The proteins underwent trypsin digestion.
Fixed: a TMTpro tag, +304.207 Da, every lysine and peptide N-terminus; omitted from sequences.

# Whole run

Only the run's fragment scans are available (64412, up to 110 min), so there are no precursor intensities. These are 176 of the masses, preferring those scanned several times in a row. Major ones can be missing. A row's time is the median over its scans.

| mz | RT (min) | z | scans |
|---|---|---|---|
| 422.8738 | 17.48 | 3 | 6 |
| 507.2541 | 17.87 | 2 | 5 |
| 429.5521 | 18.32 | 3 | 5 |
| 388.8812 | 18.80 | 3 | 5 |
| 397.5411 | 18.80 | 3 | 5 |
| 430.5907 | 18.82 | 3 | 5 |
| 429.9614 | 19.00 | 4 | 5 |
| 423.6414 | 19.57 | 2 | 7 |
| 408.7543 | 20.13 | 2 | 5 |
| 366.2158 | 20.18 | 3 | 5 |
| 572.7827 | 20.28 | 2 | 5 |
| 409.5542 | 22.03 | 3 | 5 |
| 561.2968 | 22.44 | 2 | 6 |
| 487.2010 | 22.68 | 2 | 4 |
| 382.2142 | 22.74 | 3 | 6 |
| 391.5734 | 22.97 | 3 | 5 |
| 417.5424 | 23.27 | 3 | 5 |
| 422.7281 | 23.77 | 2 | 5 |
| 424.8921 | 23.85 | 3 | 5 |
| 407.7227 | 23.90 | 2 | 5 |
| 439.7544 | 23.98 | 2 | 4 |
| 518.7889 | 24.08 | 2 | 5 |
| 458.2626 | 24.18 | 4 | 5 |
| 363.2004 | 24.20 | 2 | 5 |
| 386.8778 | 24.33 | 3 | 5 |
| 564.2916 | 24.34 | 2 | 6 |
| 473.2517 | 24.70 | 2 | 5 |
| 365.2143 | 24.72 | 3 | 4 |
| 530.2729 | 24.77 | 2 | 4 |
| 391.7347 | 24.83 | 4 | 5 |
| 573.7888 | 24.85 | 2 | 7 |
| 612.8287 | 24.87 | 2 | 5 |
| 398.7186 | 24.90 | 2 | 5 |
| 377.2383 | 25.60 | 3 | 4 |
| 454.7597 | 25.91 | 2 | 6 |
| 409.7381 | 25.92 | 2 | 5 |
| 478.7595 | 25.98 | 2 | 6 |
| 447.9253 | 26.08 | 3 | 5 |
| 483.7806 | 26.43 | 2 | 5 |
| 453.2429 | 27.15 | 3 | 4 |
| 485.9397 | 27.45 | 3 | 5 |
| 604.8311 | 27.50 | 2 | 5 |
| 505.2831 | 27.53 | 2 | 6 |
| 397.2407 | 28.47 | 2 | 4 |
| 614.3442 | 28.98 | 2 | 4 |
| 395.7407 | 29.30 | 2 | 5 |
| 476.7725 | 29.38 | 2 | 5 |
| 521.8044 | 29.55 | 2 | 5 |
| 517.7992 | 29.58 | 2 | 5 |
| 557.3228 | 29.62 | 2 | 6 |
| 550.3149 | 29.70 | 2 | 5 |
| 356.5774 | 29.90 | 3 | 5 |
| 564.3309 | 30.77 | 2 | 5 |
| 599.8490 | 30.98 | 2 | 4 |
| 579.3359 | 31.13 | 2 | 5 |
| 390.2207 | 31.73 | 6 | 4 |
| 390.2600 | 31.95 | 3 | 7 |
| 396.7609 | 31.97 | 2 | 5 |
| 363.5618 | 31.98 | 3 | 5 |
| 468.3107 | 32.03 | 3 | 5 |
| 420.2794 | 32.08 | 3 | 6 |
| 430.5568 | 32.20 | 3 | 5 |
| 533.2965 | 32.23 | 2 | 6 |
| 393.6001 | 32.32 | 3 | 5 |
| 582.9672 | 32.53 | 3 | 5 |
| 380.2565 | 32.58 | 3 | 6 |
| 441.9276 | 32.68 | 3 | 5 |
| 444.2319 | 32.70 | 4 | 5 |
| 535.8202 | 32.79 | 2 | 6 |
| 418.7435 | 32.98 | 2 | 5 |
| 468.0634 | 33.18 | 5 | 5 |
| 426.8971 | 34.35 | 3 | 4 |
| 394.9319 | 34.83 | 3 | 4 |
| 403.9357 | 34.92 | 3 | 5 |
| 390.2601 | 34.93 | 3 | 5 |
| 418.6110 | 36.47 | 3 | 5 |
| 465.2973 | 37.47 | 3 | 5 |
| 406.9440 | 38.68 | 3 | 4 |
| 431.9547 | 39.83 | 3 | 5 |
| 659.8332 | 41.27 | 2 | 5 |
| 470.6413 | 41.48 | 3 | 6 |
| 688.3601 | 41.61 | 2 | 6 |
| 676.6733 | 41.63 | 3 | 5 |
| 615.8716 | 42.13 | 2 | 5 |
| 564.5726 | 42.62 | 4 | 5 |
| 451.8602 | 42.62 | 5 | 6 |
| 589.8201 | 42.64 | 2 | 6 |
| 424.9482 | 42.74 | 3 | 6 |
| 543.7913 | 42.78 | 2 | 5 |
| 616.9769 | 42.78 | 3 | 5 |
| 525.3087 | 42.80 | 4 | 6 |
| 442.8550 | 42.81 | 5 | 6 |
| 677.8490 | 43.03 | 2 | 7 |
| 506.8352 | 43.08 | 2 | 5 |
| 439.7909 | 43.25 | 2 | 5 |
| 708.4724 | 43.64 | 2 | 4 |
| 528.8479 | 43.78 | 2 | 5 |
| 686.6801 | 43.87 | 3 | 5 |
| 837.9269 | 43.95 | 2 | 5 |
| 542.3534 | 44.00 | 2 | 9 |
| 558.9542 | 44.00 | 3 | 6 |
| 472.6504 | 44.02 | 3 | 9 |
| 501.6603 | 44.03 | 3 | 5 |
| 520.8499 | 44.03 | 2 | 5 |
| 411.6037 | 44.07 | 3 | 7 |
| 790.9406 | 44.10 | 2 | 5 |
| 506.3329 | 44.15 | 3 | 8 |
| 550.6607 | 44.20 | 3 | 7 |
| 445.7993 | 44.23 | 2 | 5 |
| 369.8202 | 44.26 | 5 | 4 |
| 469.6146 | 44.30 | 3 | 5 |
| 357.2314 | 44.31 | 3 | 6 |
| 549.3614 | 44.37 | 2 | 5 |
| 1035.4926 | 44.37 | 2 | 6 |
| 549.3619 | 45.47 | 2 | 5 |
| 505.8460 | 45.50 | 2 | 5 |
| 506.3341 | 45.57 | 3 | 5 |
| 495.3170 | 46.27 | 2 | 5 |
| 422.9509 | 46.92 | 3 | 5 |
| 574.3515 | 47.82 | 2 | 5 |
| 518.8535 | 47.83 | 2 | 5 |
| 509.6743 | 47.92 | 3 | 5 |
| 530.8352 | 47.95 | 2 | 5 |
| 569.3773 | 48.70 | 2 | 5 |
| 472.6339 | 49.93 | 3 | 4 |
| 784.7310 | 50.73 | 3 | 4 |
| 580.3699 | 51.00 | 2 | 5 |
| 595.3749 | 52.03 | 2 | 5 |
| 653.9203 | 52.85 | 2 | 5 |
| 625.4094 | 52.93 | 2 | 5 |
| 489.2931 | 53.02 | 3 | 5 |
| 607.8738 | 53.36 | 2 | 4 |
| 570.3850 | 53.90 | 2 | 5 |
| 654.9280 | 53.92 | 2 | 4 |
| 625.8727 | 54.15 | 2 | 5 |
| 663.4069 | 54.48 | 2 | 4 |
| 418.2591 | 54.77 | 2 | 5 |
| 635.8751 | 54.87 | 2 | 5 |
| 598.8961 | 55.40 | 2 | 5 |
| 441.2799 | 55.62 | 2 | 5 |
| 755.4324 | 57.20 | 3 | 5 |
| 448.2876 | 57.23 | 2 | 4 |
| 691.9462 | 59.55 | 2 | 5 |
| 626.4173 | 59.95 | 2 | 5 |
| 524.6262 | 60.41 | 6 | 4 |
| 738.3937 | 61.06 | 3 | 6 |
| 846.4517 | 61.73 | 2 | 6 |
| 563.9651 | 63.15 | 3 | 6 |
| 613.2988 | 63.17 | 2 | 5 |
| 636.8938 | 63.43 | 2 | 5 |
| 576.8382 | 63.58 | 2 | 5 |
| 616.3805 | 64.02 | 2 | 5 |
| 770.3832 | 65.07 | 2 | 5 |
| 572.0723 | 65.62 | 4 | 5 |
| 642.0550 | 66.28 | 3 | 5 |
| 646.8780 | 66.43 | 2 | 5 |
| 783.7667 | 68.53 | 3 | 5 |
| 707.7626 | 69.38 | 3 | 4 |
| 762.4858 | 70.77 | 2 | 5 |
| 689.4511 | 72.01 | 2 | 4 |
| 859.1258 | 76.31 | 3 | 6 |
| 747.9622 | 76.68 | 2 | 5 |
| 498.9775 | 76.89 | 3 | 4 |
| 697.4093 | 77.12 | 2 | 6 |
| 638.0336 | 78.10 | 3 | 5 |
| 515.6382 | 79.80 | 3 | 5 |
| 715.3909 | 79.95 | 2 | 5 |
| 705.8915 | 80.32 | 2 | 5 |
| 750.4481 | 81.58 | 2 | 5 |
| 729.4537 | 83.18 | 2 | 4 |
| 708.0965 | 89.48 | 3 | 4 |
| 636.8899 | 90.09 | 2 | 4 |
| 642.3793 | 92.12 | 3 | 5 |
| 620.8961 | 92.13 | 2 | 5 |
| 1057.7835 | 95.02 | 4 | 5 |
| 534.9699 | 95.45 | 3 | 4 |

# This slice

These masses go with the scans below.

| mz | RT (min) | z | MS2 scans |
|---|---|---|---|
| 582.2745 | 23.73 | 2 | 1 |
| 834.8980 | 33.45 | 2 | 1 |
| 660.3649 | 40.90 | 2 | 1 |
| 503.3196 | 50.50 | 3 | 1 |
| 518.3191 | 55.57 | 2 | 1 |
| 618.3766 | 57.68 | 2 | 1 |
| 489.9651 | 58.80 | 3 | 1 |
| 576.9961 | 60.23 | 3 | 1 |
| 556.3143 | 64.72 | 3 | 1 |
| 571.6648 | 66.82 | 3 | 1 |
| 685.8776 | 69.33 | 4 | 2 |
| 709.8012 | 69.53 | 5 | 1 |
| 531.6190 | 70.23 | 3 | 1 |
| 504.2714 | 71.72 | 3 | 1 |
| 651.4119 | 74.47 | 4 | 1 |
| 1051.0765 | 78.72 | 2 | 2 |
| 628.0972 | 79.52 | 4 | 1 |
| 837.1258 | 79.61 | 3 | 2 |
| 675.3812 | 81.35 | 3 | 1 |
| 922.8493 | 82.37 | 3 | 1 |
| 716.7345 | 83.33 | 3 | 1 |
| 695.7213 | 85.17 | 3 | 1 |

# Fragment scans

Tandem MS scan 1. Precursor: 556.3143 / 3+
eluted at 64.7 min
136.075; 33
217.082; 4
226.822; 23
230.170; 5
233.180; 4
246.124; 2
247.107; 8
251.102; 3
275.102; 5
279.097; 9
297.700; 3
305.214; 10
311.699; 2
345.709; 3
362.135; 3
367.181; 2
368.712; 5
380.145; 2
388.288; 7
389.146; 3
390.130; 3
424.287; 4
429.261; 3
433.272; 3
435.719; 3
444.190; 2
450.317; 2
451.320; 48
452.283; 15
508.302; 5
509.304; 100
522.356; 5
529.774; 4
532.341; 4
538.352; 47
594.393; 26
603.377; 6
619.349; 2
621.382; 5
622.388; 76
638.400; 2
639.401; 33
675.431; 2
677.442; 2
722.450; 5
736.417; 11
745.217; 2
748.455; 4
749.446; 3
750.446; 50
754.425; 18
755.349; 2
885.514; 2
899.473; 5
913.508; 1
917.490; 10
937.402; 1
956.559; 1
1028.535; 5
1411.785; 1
Proposed sequence: FGIQYDTSK, 99%
Fragment ions:
451.320  y1
538.352  y2
639.401  y3
754.425  y4
917.490  y5
452.283  b1
509.304  b2
622.388  b3
750.446  b4
913.508  b5
1028.535  b6
736.417  y4-H2O
368.712  y4-H2O²⁺
899.473  y5-H2O
424.287  a1
594.393  a3
722.450  a4
885.514  a5
217.082  int(DT)
251.102  int(YD-CO)
279.097  int(YD)
362.135  int(YDT-H2O)
380.145  int(YDT)
136.075  immonium Y
305.214  tag ion

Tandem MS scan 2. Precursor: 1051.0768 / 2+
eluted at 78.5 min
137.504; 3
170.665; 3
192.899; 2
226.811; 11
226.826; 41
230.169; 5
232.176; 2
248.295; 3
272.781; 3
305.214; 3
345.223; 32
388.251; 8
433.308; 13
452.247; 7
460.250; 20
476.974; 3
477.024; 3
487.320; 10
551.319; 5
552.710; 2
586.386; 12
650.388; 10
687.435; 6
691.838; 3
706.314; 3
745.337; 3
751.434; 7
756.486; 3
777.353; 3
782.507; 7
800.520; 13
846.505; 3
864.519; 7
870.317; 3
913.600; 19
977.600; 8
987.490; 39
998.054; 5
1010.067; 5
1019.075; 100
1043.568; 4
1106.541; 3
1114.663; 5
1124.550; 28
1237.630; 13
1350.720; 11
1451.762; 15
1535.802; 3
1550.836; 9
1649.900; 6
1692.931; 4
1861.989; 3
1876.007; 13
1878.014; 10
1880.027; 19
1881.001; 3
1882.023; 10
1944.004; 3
Proposed sequence: M[+15.9949]VVTLIHPIAMDDGLR, 99%
Fragment ions:
345.223  y3
460.250  y4
706.314  y6
777.353  y7
987.490  y9
1124.550  y10
1237.630  y11
1350.720  y12
1451.762  y13
1550.836  y14
1649.900  y15
452.247  b1
551.319  b2
650.388  b3
751.434  b4
864.519  b5
977.600  b6
1114.663  b7
1106.541  y10-H2O
487.320  b2-CH4SO
586.386  b3-CH4SO
687.435  b4-CH4SO
800.520  b5-CH4SO
846.505  b5-H2O
913.600  b6-CH4SO
1692.931  b13-CH4SO
1019.075  parent-CH4SO²⁺
305.214  tag ion

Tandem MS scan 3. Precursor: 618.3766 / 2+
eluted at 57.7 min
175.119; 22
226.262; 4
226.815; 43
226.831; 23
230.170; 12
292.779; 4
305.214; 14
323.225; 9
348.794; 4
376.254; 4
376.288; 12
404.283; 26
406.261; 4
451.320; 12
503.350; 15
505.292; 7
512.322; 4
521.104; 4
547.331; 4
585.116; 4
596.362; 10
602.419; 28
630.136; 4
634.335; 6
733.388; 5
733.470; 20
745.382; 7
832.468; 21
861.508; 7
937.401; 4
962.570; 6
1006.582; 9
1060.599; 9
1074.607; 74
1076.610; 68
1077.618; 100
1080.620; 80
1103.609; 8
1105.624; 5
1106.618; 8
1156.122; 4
Proposed sequence: VVVMQTVR, 99%
Fragment ions:
175.119  y1
634.335  y5
832.468  y7
404.283  b1
503.350  b2
602.419  b3
733.470  b4
861.508  b5
962.570  b6
376.288  a1
305.214  tag ion

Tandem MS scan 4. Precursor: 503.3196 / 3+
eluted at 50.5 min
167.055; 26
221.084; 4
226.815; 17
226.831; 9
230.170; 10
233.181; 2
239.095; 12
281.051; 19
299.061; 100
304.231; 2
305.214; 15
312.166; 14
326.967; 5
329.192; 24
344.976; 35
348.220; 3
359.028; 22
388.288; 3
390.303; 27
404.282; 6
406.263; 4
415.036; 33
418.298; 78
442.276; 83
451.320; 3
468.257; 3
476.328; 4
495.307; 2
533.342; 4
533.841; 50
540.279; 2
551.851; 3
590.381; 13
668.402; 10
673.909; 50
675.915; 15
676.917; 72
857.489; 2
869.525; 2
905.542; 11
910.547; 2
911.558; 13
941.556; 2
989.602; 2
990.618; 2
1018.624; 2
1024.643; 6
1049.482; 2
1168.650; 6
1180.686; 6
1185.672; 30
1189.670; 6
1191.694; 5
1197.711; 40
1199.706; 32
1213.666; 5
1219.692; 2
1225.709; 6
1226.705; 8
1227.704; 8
Proposed sequence: TLKDIPGR, 99%
Fragment ions:
329.192  y3
442.276  y4
989.602  y6
495.307  y6²⁺
551.851  y7²⁺
406.263  b1
476.328  b3²⁺
533.841  b4²⁺
590.381  b5²⁺
312.166  y3-NH3
540.279  y5-NH3
305.214  tag ion

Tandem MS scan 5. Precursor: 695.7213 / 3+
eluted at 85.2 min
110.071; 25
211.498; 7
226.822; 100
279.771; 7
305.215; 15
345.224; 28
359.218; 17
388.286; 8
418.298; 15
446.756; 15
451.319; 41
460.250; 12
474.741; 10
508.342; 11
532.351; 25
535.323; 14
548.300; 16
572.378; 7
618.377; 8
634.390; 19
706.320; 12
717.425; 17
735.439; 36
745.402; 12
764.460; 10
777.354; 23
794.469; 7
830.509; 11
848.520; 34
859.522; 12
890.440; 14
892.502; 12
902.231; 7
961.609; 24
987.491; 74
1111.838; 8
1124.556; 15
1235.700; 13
Against scan 2, the neutral mass is about 16.00 Da lighter. Recurring here: that scan's y3, y4, y6, y7, y9 and y10. Moved by the same mass: scan 2's b2 to 535.323, b3 to 634.390, b4 to 735.439, b5 to 848.520, b6 to 961.609.
Proposed sequence: MVVTLIHPIAMDDGLR, 99%
Fragment ions:
345.224  y3
460.250  y4
706.320  y6
777.354  y7
890.440  y8
987.491  y9
1124.556  y10
535.323  b2
634.390  b3
735.439  b4
848.520  b5
961.609  b6
717.425  b4-H2O
830.509  b5-H2O
110.071  immonium H
305.215  tag ion

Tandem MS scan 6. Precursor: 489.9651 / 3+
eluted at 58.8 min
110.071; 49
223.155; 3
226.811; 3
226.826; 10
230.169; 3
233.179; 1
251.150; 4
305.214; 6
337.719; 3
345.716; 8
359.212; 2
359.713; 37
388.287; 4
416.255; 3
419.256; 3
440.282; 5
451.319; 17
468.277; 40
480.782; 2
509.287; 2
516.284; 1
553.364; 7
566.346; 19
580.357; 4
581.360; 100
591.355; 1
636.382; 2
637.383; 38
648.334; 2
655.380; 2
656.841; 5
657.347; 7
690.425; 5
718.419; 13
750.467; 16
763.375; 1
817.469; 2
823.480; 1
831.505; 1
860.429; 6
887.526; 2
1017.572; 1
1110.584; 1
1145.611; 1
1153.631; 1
Proposed sequence: YLHLADK, 99%
Fragment ions:
451.319  y1
566.346  y2
637.383  y3
750.467  y4
887.526  y5
468.277  b1
581.360  b2
718.419  b3
359.713  b3²⁺
831.505  b4
416.255  b4²⁺
1017.572  b6
509.287  b6²⁺
440.282  a1
553.364  a2
690.425  a3
223.155  int(LH-CO)
251.150  int(LH)
110.071  immonium H
305.214  tag ion

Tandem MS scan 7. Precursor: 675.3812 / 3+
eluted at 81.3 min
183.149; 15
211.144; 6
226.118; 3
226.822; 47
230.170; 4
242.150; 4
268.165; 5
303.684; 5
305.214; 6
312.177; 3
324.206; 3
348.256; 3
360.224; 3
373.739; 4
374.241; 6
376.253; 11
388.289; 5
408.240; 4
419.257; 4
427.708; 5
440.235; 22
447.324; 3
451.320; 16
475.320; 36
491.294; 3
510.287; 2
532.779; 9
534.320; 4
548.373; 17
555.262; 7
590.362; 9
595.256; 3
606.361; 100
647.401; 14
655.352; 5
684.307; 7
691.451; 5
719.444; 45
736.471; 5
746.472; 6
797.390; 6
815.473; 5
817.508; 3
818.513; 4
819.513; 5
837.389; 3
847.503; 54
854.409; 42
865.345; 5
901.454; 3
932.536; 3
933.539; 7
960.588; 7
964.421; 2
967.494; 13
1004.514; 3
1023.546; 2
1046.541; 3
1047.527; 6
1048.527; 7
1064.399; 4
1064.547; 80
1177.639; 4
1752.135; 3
Proposed sequence: AVMIQIPIGLEDQHR, 99%
Fragment ions:
312.177  y2
440.235  y3
555.262  y4
684.307  y5
797.390  y6
854.409  y7
427.708  y7²⁺
967.494  y8
1064.547  y9
532.779  y9²⁺
1177.639  y10
376.253  b1
475.320  b2
606.361  b3
719.444  b4
847.503  b5
960.588  b6
837.389  y7-NH3
1046.541  y9-H2O
1047.527  y9-NH3
348.256  a1
447.324  a2
691.451  a4
819.513  a5
183.149  int(IP-CO)
211.144  int(IP)
242.150  int(IQ)
268.165  int(PIG)
305.214  tag ion
1048.527  y9-NH3 M+1

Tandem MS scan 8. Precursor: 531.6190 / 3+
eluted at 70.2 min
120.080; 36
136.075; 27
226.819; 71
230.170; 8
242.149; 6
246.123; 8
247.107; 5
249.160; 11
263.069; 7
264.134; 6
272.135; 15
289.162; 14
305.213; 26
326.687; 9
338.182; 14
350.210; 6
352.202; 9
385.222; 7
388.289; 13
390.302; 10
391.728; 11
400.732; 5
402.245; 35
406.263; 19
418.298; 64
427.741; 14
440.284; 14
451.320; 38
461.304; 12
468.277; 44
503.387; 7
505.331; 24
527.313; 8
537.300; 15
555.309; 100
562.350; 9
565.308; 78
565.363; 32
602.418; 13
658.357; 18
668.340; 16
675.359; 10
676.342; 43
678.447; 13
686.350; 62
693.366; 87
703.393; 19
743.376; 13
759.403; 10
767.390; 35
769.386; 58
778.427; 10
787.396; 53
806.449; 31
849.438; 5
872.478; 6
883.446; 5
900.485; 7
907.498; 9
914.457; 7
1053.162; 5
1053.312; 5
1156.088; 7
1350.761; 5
Proposed sequence: YSMTLQYLNR, 99%
Fragment ions:
289.162  y2
402.245  y3
565.308  y4
693.366  y5
806.449  y6
907.498  y7
468.277  b1
555.309  b2
686.350  b3
787.396  b4
900.485  b5
272.135  y2-NH3
385.222  y3-NH3
676.342  y5-NH3
537.300  b2-H2O
668.340  b3-H2O
769.386  b4-H2O
440.284  a1
527.313  a2
658.357  a3
759.403  a4
242.149  int(LQ)
136.075  immonium Y
305.213  tag ion

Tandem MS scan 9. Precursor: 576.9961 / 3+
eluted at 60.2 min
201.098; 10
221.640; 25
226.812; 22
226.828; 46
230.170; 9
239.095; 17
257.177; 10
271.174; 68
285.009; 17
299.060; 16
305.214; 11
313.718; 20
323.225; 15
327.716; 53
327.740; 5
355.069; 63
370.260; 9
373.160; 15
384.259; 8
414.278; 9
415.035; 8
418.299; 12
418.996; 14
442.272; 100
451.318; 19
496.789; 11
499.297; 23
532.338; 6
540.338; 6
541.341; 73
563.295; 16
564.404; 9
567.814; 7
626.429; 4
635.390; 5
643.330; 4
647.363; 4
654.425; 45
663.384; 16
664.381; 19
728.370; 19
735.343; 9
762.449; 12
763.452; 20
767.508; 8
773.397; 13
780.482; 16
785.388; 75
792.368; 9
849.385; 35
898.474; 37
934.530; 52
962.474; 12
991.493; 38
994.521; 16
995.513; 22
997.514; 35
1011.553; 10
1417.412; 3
Proposed sequence: HVLIIGGGDGAM[+15.9949]LR, 99%
Fragment ions:
563.295  y5
735.343  y7
792.368  y8
849.385  y9
962.474  y10
442.272  b1
221.640  b1²⁺
541.341  b2
271.174  b2²⁺
654.425  b3
327.716  b3²⁺
767.508  b4
384.259  b4²⁺
499.297  y5-CH4SO
728.370  y8-CH4SO
785.388  y9-CH4SO
898.474  y10-CH4SO
1011.553  y11-CH4SO
414.278  a1
626.429  a3
305.214  tag ion

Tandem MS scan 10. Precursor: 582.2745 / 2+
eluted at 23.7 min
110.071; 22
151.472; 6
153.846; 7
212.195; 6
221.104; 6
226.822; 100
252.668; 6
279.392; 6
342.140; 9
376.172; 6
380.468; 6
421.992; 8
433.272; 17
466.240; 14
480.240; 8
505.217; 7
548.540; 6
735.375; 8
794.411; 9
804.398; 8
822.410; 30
Proposed sequence: QMGNSHEG, 75%
Fragment ions:
342.140  y3
433.272  b1
735.375  b4
822.410  b5
480.240  b6²⁺
804.398  b5-H2O
794.411  a5
110.071  immonium H

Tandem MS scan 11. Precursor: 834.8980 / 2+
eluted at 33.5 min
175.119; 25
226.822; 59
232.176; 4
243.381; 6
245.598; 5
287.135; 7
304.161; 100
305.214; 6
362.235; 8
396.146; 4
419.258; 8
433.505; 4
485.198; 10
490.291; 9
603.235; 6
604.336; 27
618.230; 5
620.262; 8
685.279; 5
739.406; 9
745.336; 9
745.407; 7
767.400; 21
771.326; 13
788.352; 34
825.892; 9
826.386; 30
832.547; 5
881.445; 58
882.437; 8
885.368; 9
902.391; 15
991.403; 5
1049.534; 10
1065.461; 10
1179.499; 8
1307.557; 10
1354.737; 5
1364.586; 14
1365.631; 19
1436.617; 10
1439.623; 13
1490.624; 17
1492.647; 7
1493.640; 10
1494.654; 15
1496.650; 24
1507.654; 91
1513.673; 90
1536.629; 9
Proposed sequence: GGANYNPASNDER, 99%
Fragment ions:
175.119  y1
304.161  y2
620.262  y5
788.352  y7
902.391  y8
1065.461  y9
1179.499  y10
1307.557  y12
362.235  b1
419.258  b2
490.291  b3
604.336  b4
767.400  b5
881.445  b6
1049.534  b8
1365.631  b11
287.135  y2-NH3
603.235  y5-NH3
771.326  y7-NH3
885.368  y8-NH3
739.406  a5
825.892  parent-H2O²⁺
826.386  parent-NH3²⁺
485.198  int(PASND)
305.214  tag ion

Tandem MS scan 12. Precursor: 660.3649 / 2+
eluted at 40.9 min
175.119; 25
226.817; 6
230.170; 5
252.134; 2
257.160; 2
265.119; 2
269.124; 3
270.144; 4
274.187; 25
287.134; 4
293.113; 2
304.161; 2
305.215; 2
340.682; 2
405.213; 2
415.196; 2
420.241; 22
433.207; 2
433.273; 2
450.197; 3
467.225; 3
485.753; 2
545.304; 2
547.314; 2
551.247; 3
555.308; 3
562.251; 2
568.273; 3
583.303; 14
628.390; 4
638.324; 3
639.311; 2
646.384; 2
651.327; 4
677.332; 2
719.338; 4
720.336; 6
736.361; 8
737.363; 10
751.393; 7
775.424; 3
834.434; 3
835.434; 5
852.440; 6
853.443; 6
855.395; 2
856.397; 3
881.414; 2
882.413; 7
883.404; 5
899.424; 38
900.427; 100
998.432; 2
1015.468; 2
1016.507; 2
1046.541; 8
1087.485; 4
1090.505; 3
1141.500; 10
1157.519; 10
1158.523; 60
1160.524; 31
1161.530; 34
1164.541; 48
Proposed sequence: QNVQ[+0.9840]GVDVR, 70%
Fragment ions:
175.119  y1
274.187  y2
545.304  y5
433.273  b1
547.314  b2
646.384  b3
775.424  b4
1046.541  b7
257.160  y2-NH3
305.215  tag ion

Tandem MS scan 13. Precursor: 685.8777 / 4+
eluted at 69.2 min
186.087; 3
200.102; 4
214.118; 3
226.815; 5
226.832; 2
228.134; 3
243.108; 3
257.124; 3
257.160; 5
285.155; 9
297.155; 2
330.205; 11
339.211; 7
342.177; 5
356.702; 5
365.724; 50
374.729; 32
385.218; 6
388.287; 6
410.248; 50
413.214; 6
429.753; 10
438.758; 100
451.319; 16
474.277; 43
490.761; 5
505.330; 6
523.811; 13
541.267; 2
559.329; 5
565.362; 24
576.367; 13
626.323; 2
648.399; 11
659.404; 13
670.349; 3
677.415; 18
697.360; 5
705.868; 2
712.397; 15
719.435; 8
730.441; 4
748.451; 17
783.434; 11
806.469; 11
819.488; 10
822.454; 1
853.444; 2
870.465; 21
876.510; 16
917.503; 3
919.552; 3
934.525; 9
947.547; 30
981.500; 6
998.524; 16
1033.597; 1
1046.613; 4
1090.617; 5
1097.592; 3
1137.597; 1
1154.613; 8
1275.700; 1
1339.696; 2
Proposed sequence: SLATAAGAVAGGVAGQGVQSAM[+15.9949]NK, 99%
Fragment ions:
451.319  y1
565.362  y2
712.397  y3
356.702  y3²⁺
783.434  y4
870.465  y5
998.524  y6
1097.592  y7
1154.613  y8
1339.696  y10
670.349  y10²⁺
705.868  y11²⁺
505.330  b2
576.367  b3
677.415  b4
748.451  b5
819.488  b6
876.510  b7
947.547  b8
1046.613  b9
648.399  y3-CH4SO
719.435  y4-CH4SO
806.469  y5-CH4SO
853.444  y5-NH3
934.525  y6-CH4SO
981.500  y6-NH3
490.761  y6-H2O²⁺
1033.597  y7-CH4SO
1090.617  y8-CH4SO
1137.597  y8-NH3
1275.700  y10-CH4SO
697.360  y11-NH3²⁺
659.404  b4-H2O
730.441  b5-H2O
919.552  a8
186.087  int(AGG)
200.102  int(AAG)
214.118  int(GGV)
228.134  int(GAV)
243.108  int(GQG)
257.124  int(AGQ)
285.155  int(QGV)
342.177  int(GQGV)
413.214  int(QGVQ)

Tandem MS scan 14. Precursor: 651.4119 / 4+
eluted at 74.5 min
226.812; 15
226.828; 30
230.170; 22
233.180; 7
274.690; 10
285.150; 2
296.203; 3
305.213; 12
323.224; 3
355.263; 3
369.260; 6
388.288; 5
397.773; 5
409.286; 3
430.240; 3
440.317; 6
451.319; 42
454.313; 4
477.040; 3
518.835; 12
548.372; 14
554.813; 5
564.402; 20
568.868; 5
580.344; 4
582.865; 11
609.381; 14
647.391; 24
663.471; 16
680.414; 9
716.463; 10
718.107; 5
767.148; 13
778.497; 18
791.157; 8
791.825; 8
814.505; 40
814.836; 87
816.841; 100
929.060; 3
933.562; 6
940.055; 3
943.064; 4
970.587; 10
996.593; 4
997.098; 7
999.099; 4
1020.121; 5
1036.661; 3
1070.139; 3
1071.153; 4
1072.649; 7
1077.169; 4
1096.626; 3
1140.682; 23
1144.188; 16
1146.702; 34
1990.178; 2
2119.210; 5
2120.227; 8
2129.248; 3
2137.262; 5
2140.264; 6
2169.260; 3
Proposed sequence: KGLEQIKDDVLK, 99%
Fragment ions:
451.319  y1
564.402  y2
663.471  y3
778.497  y4
933.562  y11²⁺
369.260  b1²⁺
397.773  b2²⁺
454.313  b3²⁺
1036.661  b4
518.835  b4²⁺
582.865  b5²⁺
970.587  b9²⁺
647.391  b9³⁺
1020.121  b10²⁺
680.414  b10³⁺
718.107  b11³⁺
1146.702  b5-H2O
305.213  tag ion

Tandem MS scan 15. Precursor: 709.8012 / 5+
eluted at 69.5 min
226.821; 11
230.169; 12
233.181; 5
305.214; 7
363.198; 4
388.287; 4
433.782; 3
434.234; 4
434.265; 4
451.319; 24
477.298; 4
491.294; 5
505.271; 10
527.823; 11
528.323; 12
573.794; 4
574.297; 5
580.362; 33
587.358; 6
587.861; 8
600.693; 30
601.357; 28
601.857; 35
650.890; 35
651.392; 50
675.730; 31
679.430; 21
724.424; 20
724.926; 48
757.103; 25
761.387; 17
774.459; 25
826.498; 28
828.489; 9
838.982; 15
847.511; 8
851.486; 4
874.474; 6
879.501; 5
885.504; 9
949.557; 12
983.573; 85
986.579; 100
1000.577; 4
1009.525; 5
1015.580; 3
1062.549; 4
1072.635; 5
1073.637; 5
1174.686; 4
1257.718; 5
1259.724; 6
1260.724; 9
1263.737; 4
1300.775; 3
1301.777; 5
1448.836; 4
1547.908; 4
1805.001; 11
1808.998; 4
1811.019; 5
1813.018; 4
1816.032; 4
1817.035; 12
Proposed sequence: EDKPTTSKPGAPFITSTLQQAASTR, 90%
Fragment ions:
363.198  y3
434.234  y4
505.271  y5
761.387  y7
874.474  y8
1062.549  y10
491.294  b3²⁺
600.693  b8³⁺
675.730  b11³⁺
757.103  b13³⁺
828.489  b15³⁺
573.794  y11-NH3²⁺
305.214  tag ion
574.297  y11-NH3²⁺ M+1

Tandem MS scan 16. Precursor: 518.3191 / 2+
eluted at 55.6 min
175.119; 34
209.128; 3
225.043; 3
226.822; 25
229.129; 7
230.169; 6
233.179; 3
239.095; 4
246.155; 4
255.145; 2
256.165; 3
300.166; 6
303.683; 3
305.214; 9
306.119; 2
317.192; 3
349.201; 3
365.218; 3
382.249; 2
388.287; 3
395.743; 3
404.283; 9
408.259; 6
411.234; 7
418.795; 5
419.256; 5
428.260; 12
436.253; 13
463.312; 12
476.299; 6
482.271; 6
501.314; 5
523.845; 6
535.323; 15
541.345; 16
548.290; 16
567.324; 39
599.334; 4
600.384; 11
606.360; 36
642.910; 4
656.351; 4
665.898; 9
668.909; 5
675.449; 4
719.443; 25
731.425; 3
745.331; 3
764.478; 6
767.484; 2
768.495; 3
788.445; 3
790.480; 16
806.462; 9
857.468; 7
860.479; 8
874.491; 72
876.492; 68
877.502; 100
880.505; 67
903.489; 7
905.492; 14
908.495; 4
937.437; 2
Proposed sequence: MVALAAR, 99%
Fragment ions:
175.119  y1
246.155  y2
317.192  y3
501.314  y5
600.384  y6
436.253  b1
535.323  b2
606.360  b3
719.443  b4
790.480  b5
229.129  y2-NH3
300.166  y3-NH3
408.259  a1
256.165  int(ALA)
305.214  tag ion

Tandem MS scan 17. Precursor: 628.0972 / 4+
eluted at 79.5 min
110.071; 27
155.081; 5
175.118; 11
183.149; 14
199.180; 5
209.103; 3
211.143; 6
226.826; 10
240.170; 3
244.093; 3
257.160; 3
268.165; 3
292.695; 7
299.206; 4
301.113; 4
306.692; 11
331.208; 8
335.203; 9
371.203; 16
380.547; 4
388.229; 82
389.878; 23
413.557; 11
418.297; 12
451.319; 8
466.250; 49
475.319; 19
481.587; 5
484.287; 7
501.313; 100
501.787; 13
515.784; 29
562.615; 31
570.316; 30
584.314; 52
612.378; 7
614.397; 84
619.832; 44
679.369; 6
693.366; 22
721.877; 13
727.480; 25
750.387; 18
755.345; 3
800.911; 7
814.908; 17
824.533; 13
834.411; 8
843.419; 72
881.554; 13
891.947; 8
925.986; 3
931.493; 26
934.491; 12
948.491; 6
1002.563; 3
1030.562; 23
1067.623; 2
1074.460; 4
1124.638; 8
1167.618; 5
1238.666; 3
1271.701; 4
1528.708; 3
Proposed sequence: IGHGFDVHAFGGEGPIIIGGVR, 99%
Fragment ions:
175.118  y1
331.208  y3
388.229  y4
501.313  y5
614.397  y6
727.480  y7
824.533  y8
881.554  y9
1067.623  y11
1124.638  y12
1271.701  y13
418.297  b1
475.319  b2
612.378  b3
306.692  b3²⁺
335.203  b4²⁺
931.493  b6
466.250  b6²⁺
1030.562  b7
515.784  b7²⁺
1167.618  b8
584.314  b8²⁺
389.878  b8³⁺
1238.666  b9
619.832  b9²⁺
413.557  b9³⁺
693.366  b10²⁺
721.877  b11²⁺
481.587  b11³⁺
750.387  b12²⁺
814.908  b13²⁺
843.419  b14²⁺
562.615  b14³⁺
891.947  b15²⁺
948.491  b16²⁺
257.160  y2-NH3
371.203  y4-NH3
484.287  y5-NH3
834.411  b14-H2O²⁺
1002.563  a7
155.081  int(GP)
183.149  int(PI-CO)
209.103  int(HA)
211.143  int(PI)
244.093  int(GGE)
268.165  int(GPI)
301.113  int(GGEG)
110.071  immonium H

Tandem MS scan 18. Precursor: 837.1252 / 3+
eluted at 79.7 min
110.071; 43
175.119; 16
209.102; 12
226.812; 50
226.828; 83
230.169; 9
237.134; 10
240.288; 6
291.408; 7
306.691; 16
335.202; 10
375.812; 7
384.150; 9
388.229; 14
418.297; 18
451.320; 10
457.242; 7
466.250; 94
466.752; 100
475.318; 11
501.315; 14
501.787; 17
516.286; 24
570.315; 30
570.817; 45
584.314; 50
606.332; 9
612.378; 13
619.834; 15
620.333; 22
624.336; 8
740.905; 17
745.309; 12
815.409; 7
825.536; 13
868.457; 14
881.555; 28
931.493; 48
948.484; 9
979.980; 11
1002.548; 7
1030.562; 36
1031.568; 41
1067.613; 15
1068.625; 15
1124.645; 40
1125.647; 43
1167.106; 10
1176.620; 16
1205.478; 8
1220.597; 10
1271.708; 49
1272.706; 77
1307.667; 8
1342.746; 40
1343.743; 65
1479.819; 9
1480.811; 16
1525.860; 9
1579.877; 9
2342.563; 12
The same neutral mass as scan 17, at another charge and at about the same time. Recurring here: that scan's b16²⁺, y1, y4, y5, y9, y11, y12 and y13.
Proposed sequence: IGHGFDVHAFGGEGPIIIGGVR, 99%
Fragment ions:
175.119  y1
388.229  y4
501.315  y5
881.555  y9
1067.613  y11
1124.645  y12
1271.708  y13
1342.746  y14
418.297  b1
475.318  b2
612.378  b3
306.691  b3²⁺
335.202  b4²⁺
931.493  b6
466.250  b6²⁺
1030.562  b7
584.314  b8²⁺
619.834  b9²⁺
948.484  b16²⁺
457.242  b6-H2O²⁺
209.102  int(HA)
237.134  int(VH)
110.071  immonium H
466.752  b6²⁺ M+1
620.333  b9²⁺ M+1
1031.568  b7 M+1
1068.625  y11 M+1
1125.647  y12 M+1
1343.743  y14 M+1

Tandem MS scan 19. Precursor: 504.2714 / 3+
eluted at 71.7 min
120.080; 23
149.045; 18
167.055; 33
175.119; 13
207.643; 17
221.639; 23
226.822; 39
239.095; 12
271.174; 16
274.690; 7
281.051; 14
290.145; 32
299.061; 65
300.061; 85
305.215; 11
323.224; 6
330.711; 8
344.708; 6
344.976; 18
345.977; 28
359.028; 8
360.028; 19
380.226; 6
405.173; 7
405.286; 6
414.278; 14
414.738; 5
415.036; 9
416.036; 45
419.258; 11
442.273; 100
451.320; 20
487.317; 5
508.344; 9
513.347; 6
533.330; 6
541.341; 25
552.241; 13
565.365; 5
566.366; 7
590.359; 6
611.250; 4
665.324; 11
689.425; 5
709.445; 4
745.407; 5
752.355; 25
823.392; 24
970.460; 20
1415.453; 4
Proposed sequence: HVFASLFN[+0.9840]DR, 99%
Fragment ions:
175.119  y1
290.145  y2
405.173  y3
552.241  y4
665.324  y5
752.355  y6
823.392  y7
970.460  y8
442.273  b1
221.639  b1²⁺
541.341  b2
271.174  b2²⁺
344.708  b3²⁺
380.226  b4²⁺
414.738  b5-H2O²⁺
414.278  a1
513.347  a2
120.080  immonium F
305.215  tag ion

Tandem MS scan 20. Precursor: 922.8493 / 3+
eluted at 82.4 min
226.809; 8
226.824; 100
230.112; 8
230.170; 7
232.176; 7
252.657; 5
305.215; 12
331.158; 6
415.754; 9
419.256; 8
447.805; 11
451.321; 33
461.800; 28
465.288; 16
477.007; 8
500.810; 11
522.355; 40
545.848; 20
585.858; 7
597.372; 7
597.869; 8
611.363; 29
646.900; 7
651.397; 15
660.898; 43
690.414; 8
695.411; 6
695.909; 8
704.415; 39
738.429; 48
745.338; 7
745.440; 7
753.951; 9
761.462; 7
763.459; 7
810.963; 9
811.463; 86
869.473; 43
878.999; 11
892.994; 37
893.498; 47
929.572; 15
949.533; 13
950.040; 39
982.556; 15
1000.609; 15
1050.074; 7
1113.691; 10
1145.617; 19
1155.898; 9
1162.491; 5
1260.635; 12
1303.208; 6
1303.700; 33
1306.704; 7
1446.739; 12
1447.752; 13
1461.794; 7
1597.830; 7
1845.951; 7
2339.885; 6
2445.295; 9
Proposed sequence: NAKPAMVSVDYLMSEAK, 99%
Fragment ions:
451.321  y1
522.355  y2
651.397  y3
738.429  y4
869.473  y5
982.556  y6
1145.617  y7
1260.635  y8
1446.739  y10
419.256  b1
461.800  b3²⁺
545.848  b5²⁺
611.363  b6²⁺
660.898  b7²⁺
704.415  b8²⁺
753.951  b9²⁺
811.463  b10²⁺
892.994  b11²⁺
949.533  b12²⁺
695.411  b8-H2O²⁺
695.909  b8-NH3²⁺
745.440  b9-NH3²⁺
305.215  tag ion
893.498  b11²⁺ M+1
1447.752  y10 M+1

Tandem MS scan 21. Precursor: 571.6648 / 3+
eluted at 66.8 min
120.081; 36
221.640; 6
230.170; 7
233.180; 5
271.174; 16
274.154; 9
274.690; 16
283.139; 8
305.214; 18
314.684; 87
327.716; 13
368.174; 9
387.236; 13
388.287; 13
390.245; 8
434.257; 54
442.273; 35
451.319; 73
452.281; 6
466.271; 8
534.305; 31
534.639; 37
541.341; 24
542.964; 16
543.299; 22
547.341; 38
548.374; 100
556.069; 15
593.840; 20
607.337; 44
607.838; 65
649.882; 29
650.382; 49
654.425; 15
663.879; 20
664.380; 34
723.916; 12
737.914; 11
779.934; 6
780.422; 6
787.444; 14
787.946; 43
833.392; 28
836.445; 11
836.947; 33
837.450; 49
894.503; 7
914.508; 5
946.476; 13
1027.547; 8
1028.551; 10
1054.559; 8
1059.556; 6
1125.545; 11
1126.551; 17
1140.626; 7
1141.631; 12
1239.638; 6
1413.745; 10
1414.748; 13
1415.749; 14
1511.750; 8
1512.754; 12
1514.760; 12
Against scan 9, the neutral mass is about 15.99 Da lighter. Recurring here: that scan's b1, b1²⁺, b2, b2²⁺, b3 and b3²⁺. Moved by the same mass: that scan's y9 to 833.392, y10 to 946.476.
Proposed sequence: HVLIIGGGDGAMLR, 90%
Fragment ions:
274.154  y5²⁺
833.392  y9
946.476  y10
1059.556  y11
442.273  b1
221.640  b1²⁺
541.341  b2
271.174  b2²⁺
654.425  b3
327.716  b3²⁺
305.214  tag ion

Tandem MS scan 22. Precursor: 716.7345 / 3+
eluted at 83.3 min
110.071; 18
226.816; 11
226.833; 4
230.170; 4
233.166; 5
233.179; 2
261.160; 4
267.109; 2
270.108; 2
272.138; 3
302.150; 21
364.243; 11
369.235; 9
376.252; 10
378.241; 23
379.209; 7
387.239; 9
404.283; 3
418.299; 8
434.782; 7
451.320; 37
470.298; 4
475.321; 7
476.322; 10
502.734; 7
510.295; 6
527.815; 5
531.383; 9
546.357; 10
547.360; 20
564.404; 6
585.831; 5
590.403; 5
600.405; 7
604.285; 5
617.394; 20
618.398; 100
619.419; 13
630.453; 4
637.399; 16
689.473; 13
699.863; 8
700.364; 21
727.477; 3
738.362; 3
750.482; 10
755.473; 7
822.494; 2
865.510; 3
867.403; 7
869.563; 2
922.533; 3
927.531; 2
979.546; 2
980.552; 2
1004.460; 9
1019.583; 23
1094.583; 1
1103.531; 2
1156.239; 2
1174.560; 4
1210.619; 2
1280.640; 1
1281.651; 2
Proposed sequence: LLSHLADDNDLWK, 99%
Fragment ions:
451.320  y1
637.399  y2
750.482  y3
865.510  y4
979.546  y5
1094.583  y6
1280.640  y8
418.299  b1
531.383  b2
755.473  b4
378.241  b4²⁺
434.782  b5²⁺
470.298  b6²⁺
527.815  b7²⁺
699.863  b10²⁺
600.405  b3-H2O
369.235  b4-H2O²⁺
727.477  a4
110.071  immonium H
980.552  y5 M+1
1281.651  y8 M+1

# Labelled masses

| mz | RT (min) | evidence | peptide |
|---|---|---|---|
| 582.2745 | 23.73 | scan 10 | QMGNSHEG (uncertain) |
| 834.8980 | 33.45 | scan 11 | GGANYNPASNDER |
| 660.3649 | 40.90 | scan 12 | QNVQ[+0.9840]GVDVR (uncertain) |
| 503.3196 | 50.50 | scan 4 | TLKDIPGR |
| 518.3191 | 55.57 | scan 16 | MVALAAR |
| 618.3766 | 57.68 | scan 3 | VVVMQTVR |
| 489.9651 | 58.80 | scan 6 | YLHLADK |
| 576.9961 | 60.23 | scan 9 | HVLIIGGGDGAM[+15.9949]LR |
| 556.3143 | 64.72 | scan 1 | FGIQYDTSK |
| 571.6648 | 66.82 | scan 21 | HVLIIGGGDGAMLR |
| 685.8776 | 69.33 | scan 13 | SLATAAGAVAGGVAGQGVQSAM[+15.9949]NK |
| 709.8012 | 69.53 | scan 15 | EDKPTTSKPGAPFITSTLQQAASTR |
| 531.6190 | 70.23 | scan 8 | YSMTLQYLNR |
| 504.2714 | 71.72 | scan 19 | HVFASLFN[+0.9840]DR |
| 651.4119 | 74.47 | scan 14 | KGLEQIKDDVLK |
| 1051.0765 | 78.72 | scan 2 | M[+15.9949]VVTLIHPIAMDDGLR |
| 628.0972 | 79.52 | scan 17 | IGHGFDVHAFGGEGPIIIGGVR |
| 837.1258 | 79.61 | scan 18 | IGHGFDVHAFGGEGPIIIGGVR |
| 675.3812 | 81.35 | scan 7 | AVMIQIPIGLEDQHR |
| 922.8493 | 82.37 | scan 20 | NAKPAMVSVDYLMSEAK |
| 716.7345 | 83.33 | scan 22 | LLSHLADDNDLWK |
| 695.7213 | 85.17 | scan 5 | MVVTLIHPIAMDDGLR |